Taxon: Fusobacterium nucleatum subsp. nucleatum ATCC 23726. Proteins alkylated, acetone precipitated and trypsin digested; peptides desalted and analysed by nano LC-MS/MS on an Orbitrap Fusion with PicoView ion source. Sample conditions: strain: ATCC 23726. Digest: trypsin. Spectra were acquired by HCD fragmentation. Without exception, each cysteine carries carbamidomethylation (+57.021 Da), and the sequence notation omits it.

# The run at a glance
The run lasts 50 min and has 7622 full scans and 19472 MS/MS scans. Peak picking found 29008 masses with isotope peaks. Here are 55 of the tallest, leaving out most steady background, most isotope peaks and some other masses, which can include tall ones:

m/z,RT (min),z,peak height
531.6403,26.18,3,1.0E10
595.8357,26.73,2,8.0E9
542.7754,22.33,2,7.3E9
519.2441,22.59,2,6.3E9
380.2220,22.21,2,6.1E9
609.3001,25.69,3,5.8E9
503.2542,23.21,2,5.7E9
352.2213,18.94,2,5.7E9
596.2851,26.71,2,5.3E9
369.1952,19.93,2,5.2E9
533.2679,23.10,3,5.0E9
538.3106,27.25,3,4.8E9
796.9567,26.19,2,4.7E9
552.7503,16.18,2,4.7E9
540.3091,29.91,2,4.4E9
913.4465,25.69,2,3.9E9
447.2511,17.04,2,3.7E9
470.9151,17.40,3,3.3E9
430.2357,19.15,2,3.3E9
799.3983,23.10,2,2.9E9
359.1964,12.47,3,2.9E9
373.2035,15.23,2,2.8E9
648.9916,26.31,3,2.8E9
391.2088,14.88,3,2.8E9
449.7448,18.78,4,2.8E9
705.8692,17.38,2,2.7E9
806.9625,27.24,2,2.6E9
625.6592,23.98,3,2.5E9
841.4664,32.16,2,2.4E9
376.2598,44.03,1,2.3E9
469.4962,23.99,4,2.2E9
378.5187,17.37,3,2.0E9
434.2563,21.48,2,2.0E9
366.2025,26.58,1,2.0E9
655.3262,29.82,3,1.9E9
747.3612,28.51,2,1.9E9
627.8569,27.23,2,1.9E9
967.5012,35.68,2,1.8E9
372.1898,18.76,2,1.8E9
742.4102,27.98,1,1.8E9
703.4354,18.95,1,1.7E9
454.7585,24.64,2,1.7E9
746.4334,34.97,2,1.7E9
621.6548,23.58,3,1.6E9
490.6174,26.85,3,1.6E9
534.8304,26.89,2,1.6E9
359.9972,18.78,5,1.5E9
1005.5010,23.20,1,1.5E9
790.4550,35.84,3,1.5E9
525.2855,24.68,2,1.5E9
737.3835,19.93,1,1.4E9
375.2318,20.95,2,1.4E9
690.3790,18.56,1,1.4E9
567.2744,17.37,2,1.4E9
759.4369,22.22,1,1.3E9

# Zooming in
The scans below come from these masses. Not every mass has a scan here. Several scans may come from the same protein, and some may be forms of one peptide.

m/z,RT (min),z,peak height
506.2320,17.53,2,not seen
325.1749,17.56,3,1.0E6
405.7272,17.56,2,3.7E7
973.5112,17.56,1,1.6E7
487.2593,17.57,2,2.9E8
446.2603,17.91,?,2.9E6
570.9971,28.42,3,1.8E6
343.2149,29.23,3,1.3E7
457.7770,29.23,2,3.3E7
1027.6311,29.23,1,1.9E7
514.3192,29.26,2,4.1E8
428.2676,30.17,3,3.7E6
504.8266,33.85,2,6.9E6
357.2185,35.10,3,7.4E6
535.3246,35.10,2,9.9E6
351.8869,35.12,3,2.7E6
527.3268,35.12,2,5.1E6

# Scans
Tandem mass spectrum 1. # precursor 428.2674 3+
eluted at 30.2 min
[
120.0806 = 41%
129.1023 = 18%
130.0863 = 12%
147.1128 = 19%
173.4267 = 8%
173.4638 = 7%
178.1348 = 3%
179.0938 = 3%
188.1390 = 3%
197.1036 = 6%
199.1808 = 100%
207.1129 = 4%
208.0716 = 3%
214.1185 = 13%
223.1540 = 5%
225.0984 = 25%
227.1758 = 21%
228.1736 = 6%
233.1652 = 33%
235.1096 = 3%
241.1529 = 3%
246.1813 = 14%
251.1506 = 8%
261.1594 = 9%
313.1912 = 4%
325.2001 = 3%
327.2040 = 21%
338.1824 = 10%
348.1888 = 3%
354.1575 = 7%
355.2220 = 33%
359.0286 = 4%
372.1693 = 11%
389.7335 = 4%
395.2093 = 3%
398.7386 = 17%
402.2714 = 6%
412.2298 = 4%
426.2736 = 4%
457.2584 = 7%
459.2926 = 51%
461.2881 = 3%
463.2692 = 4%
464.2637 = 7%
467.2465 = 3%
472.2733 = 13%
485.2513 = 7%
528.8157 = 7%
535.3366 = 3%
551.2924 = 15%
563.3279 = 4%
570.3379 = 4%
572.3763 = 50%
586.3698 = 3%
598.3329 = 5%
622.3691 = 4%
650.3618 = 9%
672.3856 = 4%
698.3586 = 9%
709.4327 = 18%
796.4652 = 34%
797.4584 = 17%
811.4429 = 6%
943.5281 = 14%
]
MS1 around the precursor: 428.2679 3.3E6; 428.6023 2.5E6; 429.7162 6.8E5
Candidates, best first: {"LILFSHLGK[Formyl]VK": "90%"}
Source protein: Phosphoglycerate kinase (pgk, Q8RFN7)
Interpreted peaks: 199.18 -> a2+, 459.29 -> y4+, 572.38 -> y5+, 120.08 -> F immonium, 796.47 -> y7+, 355.22 -> y6++, 233.17 -> internal LF-CO, 225.10 -> internal SH, 327.20 -> internal LGK[Formyl], 227.18 -> b2+, 147.11 -> y1+, 129.10 -> y1-H2O+, 709.43 -> y6+, 398.74 -> y7++, 943.53 -> y8+, 246.18 -> y2+, 214.12 -> internal GK[Formyl], 472.27 -> y8++, 130.09 -> y1-NH3+, 372.17 -> internal FSH, 338.18 -> internal SHL, 261.16 -> internal LF, 251.15 -> internal HL, 485.25 -> internal LFSH, 464.26 -> internal HLGK[Formyl], 354.16 -> internal FSH-H2O, 528.82 -> y9++, 402.27 -> y3+, 197.10 -> internal SH-CO, 223.15 -> internal HL-CO, 389.73 -> y7-H2O++, 463.27 -> y8-H2O++, 426.27 -> internal LGK[Formyl]V, 207.11 -> internal FS-CO, 235.11 -> internal FS

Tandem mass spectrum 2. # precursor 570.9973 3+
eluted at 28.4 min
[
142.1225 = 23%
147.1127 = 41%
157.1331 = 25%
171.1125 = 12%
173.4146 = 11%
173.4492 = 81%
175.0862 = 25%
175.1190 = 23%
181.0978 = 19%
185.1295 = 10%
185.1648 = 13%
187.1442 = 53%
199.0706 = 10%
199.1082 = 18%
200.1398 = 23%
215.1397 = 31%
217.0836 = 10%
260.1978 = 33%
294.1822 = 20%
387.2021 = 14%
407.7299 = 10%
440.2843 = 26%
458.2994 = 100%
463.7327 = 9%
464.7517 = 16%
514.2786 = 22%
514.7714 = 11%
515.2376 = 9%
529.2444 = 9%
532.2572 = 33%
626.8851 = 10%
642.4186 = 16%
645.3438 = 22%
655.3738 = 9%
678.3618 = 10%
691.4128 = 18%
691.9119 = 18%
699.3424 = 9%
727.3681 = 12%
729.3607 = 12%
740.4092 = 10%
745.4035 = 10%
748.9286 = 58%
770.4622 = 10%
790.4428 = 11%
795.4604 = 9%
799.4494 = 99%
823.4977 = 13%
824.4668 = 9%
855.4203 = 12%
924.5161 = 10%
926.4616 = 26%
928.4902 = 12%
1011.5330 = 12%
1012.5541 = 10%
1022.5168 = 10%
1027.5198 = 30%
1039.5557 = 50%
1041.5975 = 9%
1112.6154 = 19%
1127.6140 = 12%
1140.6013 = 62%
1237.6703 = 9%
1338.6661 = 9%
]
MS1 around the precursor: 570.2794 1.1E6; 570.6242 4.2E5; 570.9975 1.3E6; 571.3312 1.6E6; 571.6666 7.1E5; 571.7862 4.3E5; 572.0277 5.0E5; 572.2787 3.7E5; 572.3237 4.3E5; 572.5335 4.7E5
Candidates, best first: {"ITDENRIVQALPTIK": "99%"}
Source protein: Phosphoglycerate kinase (pgk, Q8RFN7)
Interpreted peaks: 458.30 -> y4+, 799.45 -> y14++, 1140.60 -> b10+, 748.93 -> y13++, 187.14 -> a2+, 147.11 -> y1+, 260.20 -> y2+, 215.14 -> b2+, 440.28 -> y4-H2O+, 157.13 -> internal AL-CO, 181.10 -> internal PT-H2O, 691.91 -> y12++ 13C, 691.41 -> y12++, 199.11 -> internal PT, 642.42 -> y6+, 171.11 -> internal PT-CO, 729.36 -> b6+, 790.44 -> y14-H2O++, 740.41 -> y13-NH3++, 217.08 -> internal TD, 199.07 -> internal TD-H2O, 185.13 -> internal AL, 626.89 -> y11++

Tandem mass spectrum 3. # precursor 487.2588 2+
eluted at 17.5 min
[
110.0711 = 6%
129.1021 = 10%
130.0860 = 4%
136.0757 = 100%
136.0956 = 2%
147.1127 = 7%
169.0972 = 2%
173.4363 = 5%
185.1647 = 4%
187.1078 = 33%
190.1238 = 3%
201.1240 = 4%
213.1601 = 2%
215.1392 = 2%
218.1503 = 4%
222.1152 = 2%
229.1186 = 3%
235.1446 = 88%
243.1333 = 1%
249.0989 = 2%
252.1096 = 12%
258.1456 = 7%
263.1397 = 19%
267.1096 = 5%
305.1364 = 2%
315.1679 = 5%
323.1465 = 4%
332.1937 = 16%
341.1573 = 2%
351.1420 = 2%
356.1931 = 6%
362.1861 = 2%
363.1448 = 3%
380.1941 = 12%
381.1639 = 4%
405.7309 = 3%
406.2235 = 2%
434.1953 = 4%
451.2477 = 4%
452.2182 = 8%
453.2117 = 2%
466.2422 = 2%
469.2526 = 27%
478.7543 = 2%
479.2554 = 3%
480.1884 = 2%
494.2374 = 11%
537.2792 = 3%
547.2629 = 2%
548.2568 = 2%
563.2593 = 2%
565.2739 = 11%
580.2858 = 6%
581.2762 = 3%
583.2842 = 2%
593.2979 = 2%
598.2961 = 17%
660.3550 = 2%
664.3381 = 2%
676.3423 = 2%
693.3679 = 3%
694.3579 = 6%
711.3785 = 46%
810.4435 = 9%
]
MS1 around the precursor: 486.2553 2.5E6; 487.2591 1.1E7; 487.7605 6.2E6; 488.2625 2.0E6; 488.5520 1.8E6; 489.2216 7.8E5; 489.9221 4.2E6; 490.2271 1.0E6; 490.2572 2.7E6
Candidates, best first: {"YVLEHNAK": "99%"}
Source protein: Phosphoglycerate kinase (pgk, Q8RFN7)
Interpreted peaks: 136.08 -> Y immonium, 235.14 -> a2+, 711.38 -> y6+, 469.25 -> y4+, 263.14 -> b2+, 598.30 -> y5+, 332.19 -> y3+, 252.11 -> internal HN, 380.19 -> internal LEH, 494.24 -> internal LEHN, 129.10 -> y1-H2O+, 810.44 -> y7+, 147.11 -> y1+, 110.07 -> H immonium, 580.29 -> y5-H2O+, 356.19 -> y6++, 694.36 -> y6-NH3+, 267.11 -> internal EH, 315.17 -> y3-NH3+, 130.09 -> y1-NH3+, 323.15 -> internal HNA, 218.15 -> y2+, 185.16 -> internal VL-CO, 201.12 -> y2-NH3+, 693.37 -> y6-H2O+, 405.73 -> y7++, 215.14 -> internal LE-CO, 362.19 -> internal LEH-H2O, 249.10 -> internal EH-H2O, 213.16 -> internal VL, 243.13 -> internal LE

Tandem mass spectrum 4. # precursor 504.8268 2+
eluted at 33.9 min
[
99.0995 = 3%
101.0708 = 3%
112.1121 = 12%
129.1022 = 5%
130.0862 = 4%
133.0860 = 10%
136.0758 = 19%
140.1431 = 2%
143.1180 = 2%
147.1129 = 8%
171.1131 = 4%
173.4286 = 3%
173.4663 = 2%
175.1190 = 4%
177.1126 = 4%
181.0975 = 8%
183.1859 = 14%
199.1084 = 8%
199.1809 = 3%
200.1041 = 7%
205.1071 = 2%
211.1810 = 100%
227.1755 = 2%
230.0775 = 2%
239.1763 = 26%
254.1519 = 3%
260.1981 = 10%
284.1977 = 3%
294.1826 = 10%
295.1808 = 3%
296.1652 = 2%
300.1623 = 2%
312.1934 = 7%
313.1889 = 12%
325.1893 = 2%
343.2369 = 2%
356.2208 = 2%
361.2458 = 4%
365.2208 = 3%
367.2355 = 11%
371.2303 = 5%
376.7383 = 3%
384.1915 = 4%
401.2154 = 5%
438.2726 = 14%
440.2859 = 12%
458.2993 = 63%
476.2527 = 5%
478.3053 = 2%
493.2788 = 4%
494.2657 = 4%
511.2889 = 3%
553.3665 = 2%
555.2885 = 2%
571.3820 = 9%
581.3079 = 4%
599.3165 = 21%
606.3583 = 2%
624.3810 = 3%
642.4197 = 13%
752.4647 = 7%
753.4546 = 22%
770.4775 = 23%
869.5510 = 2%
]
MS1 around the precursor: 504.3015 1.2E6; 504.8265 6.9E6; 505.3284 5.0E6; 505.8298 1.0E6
Compared with scan 2, this peptide measures about 702.33 Da lighter. Shared peaks include scan 2's y1+, y2+, y4+ and y6+. Shifted by that mass: that scan's b10+ to 438.27 (b4+ here).
Candidates, best first: {"[Delta:H(2)C(2)]-IVQALPTIK": "90%"}
Source protein: Phosphoglycerate kinase (pgk, Q8RFN7)
Interpreted peaks: 211.18 -> a2+, 458.30 -> y4+, 239.18 -> b2+, 770.48 -> y7+, 753.45 -> y7-NH3+, 438.27 -> b4+, 642.42 -> y6+, 112.11 -> a1+, 440.29 -> y4-H2O+, 313.19 -> internal QAL, 367.24 -> b3+, 260.20 -> y2+, 294.18 -> internal LPT-H2O, 571.38 -> y5+, 199.11 -> internal PT, 147.11 -> y1+, 181.10 -> internal PT-H2O, 752.46 -> y7-H2O+, 200.10 -> internal QA, 312.19 -> internal LPT, 129.10 -> y1-H2O+, 171.11 -> internal PT-CO, 130.09 -> y1-NH3+, 361.25 -> y3+, 101.07 -> Q immonium, 376.74 -> y7-H2O++, 343.24 -> y3-H2O+, 869.55 -> y8+

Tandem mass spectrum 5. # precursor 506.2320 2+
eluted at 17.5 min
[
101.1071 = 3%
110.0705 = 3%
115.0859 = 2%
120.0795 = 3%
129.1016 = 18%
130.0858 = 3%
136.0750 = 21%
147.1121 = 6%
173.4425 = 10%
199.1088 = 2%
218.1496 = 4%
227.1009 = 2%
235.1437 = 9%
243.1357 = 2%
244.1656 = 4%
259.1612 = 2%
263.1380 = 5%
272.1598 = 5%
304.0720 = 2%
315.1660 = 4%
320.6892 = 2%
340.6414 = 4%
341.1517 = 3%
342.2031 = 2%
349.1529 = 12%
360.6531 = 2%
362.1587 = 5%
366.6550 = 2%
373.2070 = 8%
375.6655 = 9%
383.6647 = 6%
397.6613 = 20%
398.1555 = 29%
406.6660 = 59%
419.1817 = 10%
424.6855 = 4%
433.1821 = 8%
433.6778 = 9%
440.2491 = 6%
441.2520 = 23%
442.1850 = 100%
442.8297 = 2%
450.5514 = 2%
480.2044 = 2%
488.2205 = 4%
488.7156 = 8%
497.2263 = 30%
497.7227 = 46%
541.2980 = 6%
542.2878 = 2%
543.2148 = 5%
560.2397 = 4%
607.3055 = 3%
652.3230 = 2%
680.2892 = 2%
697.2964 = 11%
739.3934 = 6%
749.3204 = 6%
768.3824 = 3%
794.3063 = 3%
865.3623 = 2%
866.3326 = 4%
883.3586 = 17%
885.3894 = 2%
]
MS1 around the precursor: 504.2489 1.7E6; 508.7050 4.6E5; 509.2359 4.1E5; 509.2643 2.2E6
Candidates, best first: {"YVLEHNAK, carrying a calcium ion in place of two protons (+37.947 Da) at an undetermined site": "30%"}
Source protein: Phosphoglycerate kinase (pgk, Q8RFN7), if the peptide is right
Interpreted peaks: 497.72 -> p-NH3++, 497.23 -> p-H2O++, 136.08 -> Y immonium, 397.66 -> b6++, 129.10 -> y1-H2O+, 235.14 -> a2+, 433.18 -> b7++, 147.11 -> y1+, 749.32 -> y6+, 263.14 -> b2+, 543.21 -> b4+, 340.64 -> b5++, 315.17 -> y3-NH3+, 218.15 -> y2+, 794.31 -> b6+, 101.11 -> K immonium, 130.09 -> y1-NH3+, 110.07 -> H immonium, 865.36 -> b7+, 366.66 -> y6-NH3++

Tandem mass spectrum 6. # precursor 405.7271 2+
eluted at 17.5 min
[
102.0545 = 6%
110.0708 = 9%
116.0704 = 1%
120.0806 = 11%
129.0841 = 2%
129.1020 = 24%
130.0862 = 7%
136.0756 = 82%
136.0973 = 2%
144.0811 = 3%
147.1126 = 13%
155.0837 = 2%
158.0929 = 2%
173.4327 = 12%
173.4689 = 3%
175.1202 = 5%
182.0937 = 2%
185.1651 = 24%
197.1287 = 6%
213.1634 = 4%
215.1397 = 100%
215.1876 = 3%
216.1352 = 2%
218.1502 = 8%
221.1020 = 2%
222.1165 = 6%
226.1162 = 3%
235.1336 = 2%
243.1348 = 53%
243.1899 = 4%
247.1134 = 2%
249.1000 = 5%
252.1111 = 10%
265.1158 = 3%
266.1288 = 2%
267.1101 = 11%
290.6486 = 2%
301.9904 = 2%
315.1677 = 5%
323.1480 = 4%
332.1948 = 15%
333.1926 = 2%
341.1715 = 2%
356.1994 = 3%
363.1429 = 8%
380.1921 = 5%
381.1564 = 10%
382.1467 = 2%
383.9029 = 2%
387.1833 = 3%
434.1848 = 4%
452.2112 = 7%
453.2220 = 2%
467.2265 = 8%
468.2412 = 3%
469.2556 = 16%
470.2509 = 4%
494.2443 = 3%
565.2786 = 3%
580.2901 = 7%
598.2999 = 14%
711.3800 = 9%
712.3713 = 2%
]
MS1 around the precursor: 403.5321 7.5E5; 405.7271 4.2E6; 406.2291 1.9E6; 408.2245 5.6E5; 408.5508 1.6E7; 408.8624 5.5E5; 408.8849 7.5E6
Against scan 3, the neutral mass is about 163.06 Da lighter. The two peak together, so the shorter may have broken off the longer in the ion source. Shared peaks include that scan's y1+, y2+, y3+, y4+, y5+, y6+ and y6++.
Candidates, best first: {"VLEHNAK": "99%"}
Source protein: Phosphoglycerate kinase (pgk, Q8RFN7)
Interpreted peaks: 185.17 -> a2+, 129.10 -> y1-H2O+, 469.26 -> y4+, 332.19 -> y3+, 598.30 -> y5+, 147.11 -> y1+, 381.16 -> internal EHN, 110.07 -> H immonium, 711.38 -> y6+, 363.14 -> internal EHN-H2O, 218.15 -> y2+, 580.29 -> y5-H2O+, 130.09 -> y1-NH3+, 102.05 -> E immonium, 315.17 -> y3-NH3+, 323.15 -> internal HNA, 213.16 -> b2+, 356.20 -> y6++, 235.13 -> y4++, 290.65 -> y5-H2O++

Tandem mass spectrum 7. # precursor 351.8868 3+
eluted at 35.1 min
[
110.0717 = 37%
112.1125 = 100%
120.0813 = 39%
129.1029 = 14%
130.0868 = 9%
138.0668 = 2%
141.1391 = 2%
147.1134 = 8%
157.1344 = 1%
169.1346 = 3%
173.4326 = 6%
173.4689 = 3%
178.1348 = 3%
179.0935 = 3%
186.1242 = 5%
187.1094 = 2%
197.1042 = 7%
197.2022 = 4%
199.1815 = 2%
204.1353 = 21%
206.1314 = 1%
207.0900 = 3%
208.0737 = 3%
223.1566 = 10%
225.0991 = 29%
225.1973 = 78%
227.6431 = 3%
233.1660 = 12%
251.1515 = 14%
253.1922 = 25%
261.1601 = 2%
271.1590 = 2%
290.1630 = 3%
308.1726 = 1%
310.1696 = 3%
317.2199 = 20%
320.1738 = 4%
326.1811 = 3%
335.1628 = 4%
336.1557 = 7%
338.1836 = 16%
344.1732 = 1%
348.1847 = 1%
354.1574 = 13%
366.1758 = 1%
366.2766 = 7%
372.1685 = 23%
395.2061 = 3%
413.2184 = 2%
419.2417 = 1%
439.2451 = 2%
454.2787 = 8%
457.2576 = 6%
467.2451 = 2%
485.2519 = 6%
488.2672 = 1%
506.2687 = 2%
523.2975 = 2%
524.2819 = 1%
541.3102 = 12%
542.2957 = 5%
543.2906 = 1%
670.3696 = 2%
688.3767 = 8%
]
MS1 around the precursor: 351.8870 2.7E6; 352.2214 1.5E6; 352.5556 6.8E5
Candidates, best first: {"[Delta:H(2)C(2)]-LILFSHLGK": "85%"}
Source protein: Phosphoglycerate kinase (pgk, Q8RFN7)
Interpreted peaks: 112.11 -> a1+, 225.20 -> a2+, 120.08 -> F immonium, 110.07 -> H immonium, 225.10 -> internal SH, 253.19 -> b2+, 372.17 -> internal FSH, 204.14 -> y2+, 317.22 -> y3+, 338.18 -> internal SHL, 129.10 -> y1-H2O+, 251.15 -> internal HL, 354.16 -> internal FSH-H2O, 541.31 -> y5+, 233.17 -> internal LF-CO, 223.16 -> internal HL-CO, 130.09 -> y1-NH3+, 147.11 -> y1+, 688.38 -> y6+, 454.28 -> y4+, 197.10 -> internal SH-CO, 366.28 -> b3+, 485.25 -> internal LFSH, 186.12 -> y2-H2O+, 320.17 -> internal SHL-H2O, 395.21 -> internal SHLG, 227.64 -> y4++, 207.09 -> internal SH-H2O, 670.37 -> y6-H2O+, 261.16 -> internal LF, 187.11 -> y2-NH3+, 523.30 -> y5-H2O+, 271.16 -> y5++, 308.17 -> internal HLG, 524.28 -> y5-NH3+

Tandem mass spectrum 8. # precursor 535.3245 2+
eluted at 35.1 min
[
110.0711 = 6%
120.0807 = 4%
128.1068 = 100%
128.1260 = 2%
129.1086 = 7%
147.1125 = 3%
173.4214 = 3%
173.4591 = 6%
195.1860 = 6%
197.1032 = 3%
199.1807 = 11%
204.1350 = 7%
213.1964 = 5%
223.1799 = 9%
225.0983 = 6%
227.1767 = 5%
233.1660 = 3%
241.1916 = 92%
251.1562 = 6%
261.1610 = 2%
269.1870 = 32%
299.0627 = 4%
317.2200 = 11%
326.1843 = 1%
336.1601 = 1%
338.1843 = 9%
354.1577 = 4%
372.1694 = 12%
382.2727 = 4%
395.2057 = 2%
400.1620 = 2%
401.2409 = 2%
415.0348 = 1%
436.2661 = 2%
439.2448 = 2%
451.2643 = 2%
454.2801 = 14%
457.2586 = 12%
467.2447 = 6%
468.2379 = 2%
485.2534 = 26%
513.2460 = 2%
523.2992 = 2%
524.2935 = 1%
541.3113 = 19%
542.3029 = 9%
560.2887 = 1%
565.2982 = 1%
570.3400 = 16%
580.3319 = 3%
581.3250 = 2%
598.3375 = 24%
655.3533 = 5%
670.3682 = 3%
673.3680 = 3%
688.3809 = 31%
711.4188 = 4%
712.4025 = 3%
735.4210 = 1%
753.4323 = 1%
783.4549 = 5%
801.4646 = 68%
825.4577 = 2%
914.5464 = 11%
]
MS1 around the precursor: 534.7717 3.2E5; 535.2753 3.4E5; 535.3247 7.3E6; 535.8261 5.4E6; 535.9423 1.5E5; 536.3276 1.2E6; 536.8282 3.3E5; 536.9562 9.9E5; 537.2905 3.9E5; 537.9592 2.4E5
Relative to scan 7, the neutral mass is about 16.00 Da heavier. Shared peaks include that scan's y1+, y2+, y3+, y4+, y5+ and y6+. Moved by the same mass: scan 7's b2+ to 269.19, b3+ to 382.27.
Candidates, best first: {"[Acetyl]-LILFSHLGK": "85%"}
Source protein: Phosphoglycerate kinase (pgk, Q8RFN7)
Interpreted peaks: 128.11 -> a1+, 241.19 -> a2+, 801.46 -> y7+, 269.19 -> b2+, 688.38 -> y6+, 485.25 -> internal LFSH, 541.31 -> y5+, 454.28 -> y4+, 372.17 -> internal FSH, 914.55 -> y8+, 317.22 -> y3+, 199.18 -> internal IL-CO, 338.18 -> internal SHL, 204.14 -> y2+, 129.11 -> a1+ 13C, 225.10 -> internal SH, 110.07 -> H immonium, 227.18 -> internal IL, 783.45 -> y7-H2O+, 382.27 -> b3+, 354.16 -> internal FSH-H2O, 120.08 -> F immonium, 233.17 -> internal LF-CO, 147.11 -> y1+, 197.10 -> internal SH-CO, 670.37 -> y6-H2O+, 523.30 -> y5-H2O+, 395.21 -> internal SHLG, 436.27 -> y4-H2O+, 261.16 -> internal LF, 753.43 -> b6+, 735.42 -> b6-H2O+

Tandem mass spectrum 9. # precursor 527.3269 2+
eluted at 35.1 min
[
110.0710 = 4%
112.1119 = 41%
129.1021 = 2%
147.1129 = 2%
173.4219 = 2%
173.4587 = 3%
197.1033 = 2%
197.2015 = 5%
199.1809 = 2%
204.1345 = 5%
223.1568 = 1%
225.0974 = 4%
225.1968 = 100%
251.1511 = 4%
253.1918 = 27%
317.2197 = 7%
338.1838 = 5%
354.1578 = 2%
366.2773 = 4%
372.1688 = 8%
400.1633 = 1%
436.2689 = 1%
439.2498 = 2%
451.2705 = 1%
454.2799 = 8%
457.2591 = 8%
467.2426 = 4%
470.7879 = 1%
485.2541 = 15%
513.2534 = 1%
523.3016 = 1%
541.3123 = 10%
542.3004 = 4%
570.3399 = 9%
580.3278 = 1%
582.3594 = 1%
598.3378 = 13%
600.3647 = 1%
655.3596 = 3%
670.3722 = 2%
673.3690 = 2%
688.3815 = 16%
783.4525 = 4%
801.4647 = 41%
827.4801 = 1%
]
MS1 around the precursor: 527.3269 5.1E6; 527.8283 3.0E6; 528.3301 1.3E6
The same neutral mass as scan 7, at another charge and at about the same time. Recurring here: scan 7's b2+, b3+, y1+, y2+, y3+, y4+, y5+ and y6+.
Candidates, best first: {"[Delta:H(2)C(2)]-LILFSHLGK": "70%"}
Source protein: Phosphoglycerate kinase (pgk, Q8RFN7), if the peptide is right
Interpreted peaks: 225.20 -> a2+, 112.11 -> a1+, 801.46 -> y7+, 253.19 -> b2+, 688.38 -> y6+, 485.25 -> internal LFSH, 541.31 -> y5+, 372.17 -> internal FSH, 454.28 -> y4+, 317.22 -> y3+, 204.13 -> y2+, 338.18 -> internal SHL, 783.45 -> y7-H2O+, 251.15 -> internal HL, 110.07 -> H immonium, 366.28 -> b3+, 225.10 -> internal SH, 354.16 -> internal FSH-H2O, 197.10 -> internal SH-CO, 670.37 -> y6-H2O+, 129.10 -> y1-H2O+, 147.11 -> y1+, 523.30 -> y5-H2O+, 436.27 -> y4-H2O+, 223.16 -> internal HL-CO

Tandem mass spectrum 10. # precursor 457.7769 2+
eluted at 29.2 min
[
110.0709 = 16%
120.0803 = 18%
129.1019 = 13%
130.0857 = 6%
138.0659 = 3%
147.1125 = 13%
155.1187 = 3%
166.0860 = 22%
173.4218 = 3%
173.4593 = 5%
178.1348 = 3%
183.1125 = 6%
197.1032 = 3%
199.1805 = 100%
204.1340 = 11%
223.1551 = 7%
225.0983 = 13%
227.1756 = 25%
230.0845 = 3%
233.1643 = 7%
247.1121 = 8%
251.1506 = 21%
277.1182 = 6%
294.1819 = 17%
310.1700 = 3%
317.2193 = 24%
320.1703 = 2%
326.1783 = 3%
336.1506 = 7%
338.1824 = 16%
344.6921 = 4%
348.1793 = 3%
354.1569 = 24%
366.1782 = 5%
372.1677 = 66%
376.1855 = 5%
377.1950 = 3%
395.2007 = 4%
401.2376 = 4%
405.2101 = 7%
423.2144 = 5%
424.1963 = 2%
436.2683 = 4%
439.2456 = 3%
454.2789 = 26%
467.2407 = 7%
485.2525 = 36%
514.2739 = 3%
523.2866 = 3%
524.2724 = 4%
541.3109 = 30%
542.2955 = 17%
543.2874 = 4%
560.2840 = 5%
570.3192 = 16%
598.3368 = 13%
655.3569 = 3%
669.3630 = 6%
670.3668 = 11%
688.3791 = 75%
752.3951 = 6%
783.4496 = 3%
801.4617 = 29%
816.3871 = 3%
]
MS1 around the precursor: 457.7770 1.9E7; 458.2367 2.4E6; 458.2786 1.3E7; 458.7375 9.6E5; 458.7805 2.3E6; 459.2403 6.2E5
Compared with scan 7, this peptide measures about 139.10 Da lighter. The peaks in common include that scan's y1+, y2+, y3+, y4+, y5+ and y6+. Moved by the same mass: scan 7's b3+ to 227.18 (b2+ here).
Candidates, best first: {"ILFSHLGK": "99%"}
Source protein: Phosphoglycerate kinase (pgk, Q8RFN7)
Interpreted peaks: 199.18 -> a2+, 688.38 -> y6+, 372.17 -> internal FSH, 485.25 -> internal LFSH, 541.31 -> y5+, 801.46 -> y7+, 454.28 -> y4+, 227.18 -> b2+, 317.22 -> y3+, 354.16 -> internal FSH-H2O, 251.15 -> internal HL, 120.08 -> F immonium, 110.07 -> H immonium, 338.18 -> internal SHL, 129.10 -> y1-H2O+, 598.34 -> b5+, 147.11 -> y1+, 225.10 -> internal SH, 670.37 -> y6-H2O+, 204.13 -> y2+, 223.16 -> internal HL-CO, 130.09 -> y1-NH3+, 344.69 -> y6++, 436.27 -> y4-H2O+, 401.24 -> y7++, 197.10 -> internal SH-CO, 783.45 -> y7-H2O+, 320.17 -> internal SHL-H2O

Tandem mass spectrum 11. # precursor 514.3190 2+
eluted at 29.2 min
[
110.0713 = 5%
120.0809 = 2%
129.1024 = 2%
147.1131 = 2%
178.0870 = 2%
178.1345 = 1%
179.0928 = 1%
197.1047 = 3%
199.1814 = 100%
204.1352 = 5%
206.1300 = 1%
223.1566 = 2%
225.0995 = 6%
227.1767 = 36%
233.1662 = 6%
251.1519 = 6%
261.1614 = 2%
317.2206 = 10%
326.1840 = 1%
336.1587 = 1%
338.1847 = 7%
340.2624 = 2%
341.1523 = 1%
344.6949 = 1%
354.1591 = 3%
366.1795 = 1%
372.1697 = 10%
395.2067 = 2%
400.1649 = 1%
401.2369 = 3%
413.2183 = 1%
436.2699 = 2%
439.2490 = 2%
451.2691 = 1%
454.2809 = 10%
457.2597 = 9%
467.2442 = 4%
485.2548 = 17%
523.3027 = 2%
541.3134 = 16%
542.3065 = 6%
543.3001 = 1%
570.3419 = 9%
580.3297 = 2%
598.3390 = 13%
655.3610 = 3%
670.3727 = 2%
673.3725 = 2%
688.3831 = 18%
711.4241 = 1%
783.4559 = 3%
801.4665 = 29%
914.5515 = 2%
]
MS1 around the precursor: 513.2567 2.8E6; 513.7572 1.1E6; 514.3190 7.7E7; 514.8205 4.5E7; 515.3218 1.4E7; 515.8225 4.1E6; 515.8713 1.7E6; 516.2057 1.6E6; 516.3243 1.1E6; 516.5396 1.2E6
Relative to scan 7, this peptide measures about 26.02 Da lighter. The peaks in common include that scan's y1+, y2+, y3+, y4+, y5+ and y6+. Shifted by that mass: that scan's b2+ to 227.18, b3+ to 340.26.
Candidates, best first: {"LILFSHLGK": "99%"}
Source protein: Phosphoglycerate kinase (pgk, Q8RFN7)
Interpreted peaks: 199.18 -> a2+, 227.18 -> b2+, 801.47 -> y7+, 688.38 -> y6+, 485.25 -> internal LFSH, 541.31 -> y5+, 372.17 -> internal FSH, 317.22 -> y3+, 454.28 -> y4+, 338.18 -> internal SHL, 251.15 -> internal HL, 225.10 -> internal SH, 233.17 -> internal LF-CO, 204.14 -> y2+, 110.07 -> H immonium, 401.24 -> y7++, 354.16 -> internal FSH-H2O, 197.10 -> internal SH-CO, 783.46 -> y7-H2O+, 914.55 -> y8+, 120.08 -> F immonium, 340.26 -> b3+, 223.16 -> internal HL-CO, 147.11 -> y1+, 261.16 -> internal LF, 129.10 -> y1-H2O+, 670.37 -> y6-H2O+, 523.30 -> y5-H2O+, 395.21 -> internal SHLG, 436.27 -> y4-H2O+, 711.42 -> b6+, 344.69 -> y6++

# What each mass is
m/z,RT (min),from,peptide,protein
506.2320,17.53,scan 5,YVLEHNAK with a calcium ion in place of two protons (+37.947 Da) (unlocalised) (only a guess),"pgk, if the peptide is right"
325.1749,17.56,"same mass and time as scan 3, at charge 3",YVLEHNAK,pgk
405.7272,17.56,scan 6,VLEHNAK,pgk
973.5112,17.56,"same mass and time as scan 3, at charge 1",YVLEHNAK,pgk
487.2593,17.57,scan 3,YVLEHNAK,pgk
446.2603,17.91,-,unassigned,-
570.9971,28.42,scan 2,ITDENRIVQALPTIK,pgk
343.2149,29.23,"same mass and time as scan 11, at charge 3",LILFSHLGK,pgk
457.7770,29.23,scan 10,ILFSHLGK,pgk
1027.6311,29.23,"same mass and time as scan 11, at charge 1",LILFSHLGK,pgk
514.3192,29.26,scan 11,LILFSHLGK,pgk
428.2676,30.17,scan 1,LILFSHLGK[Formyl]VK,pgk
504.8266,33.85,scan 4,[Delta:H(2)C(2)]-IVQALPTIK,pgk
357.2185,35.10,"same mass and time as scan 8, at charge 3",[Acetyl]-LILFSHLGK,pgk
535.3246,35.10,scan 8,[Acetyl]-LILFSHLGK,pgk
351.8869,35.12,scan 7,[Delta:H(2)C(2)]-LILFSHLGK,pgk
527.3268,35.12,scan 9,[Delta:H(2)C(2)]-LILFSHLGK (uncertain),"pgk, if the peptide is right"

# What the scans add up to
- Scans 1, 2, 3, 4, 6, 7, 8, 10 and 11: 7 peptides of Phosphoglycerate kinase (pgk, Q8RFN7). These scans cover residues 30-63 of its 398 residues. Scans 5 and 9 may belong here too.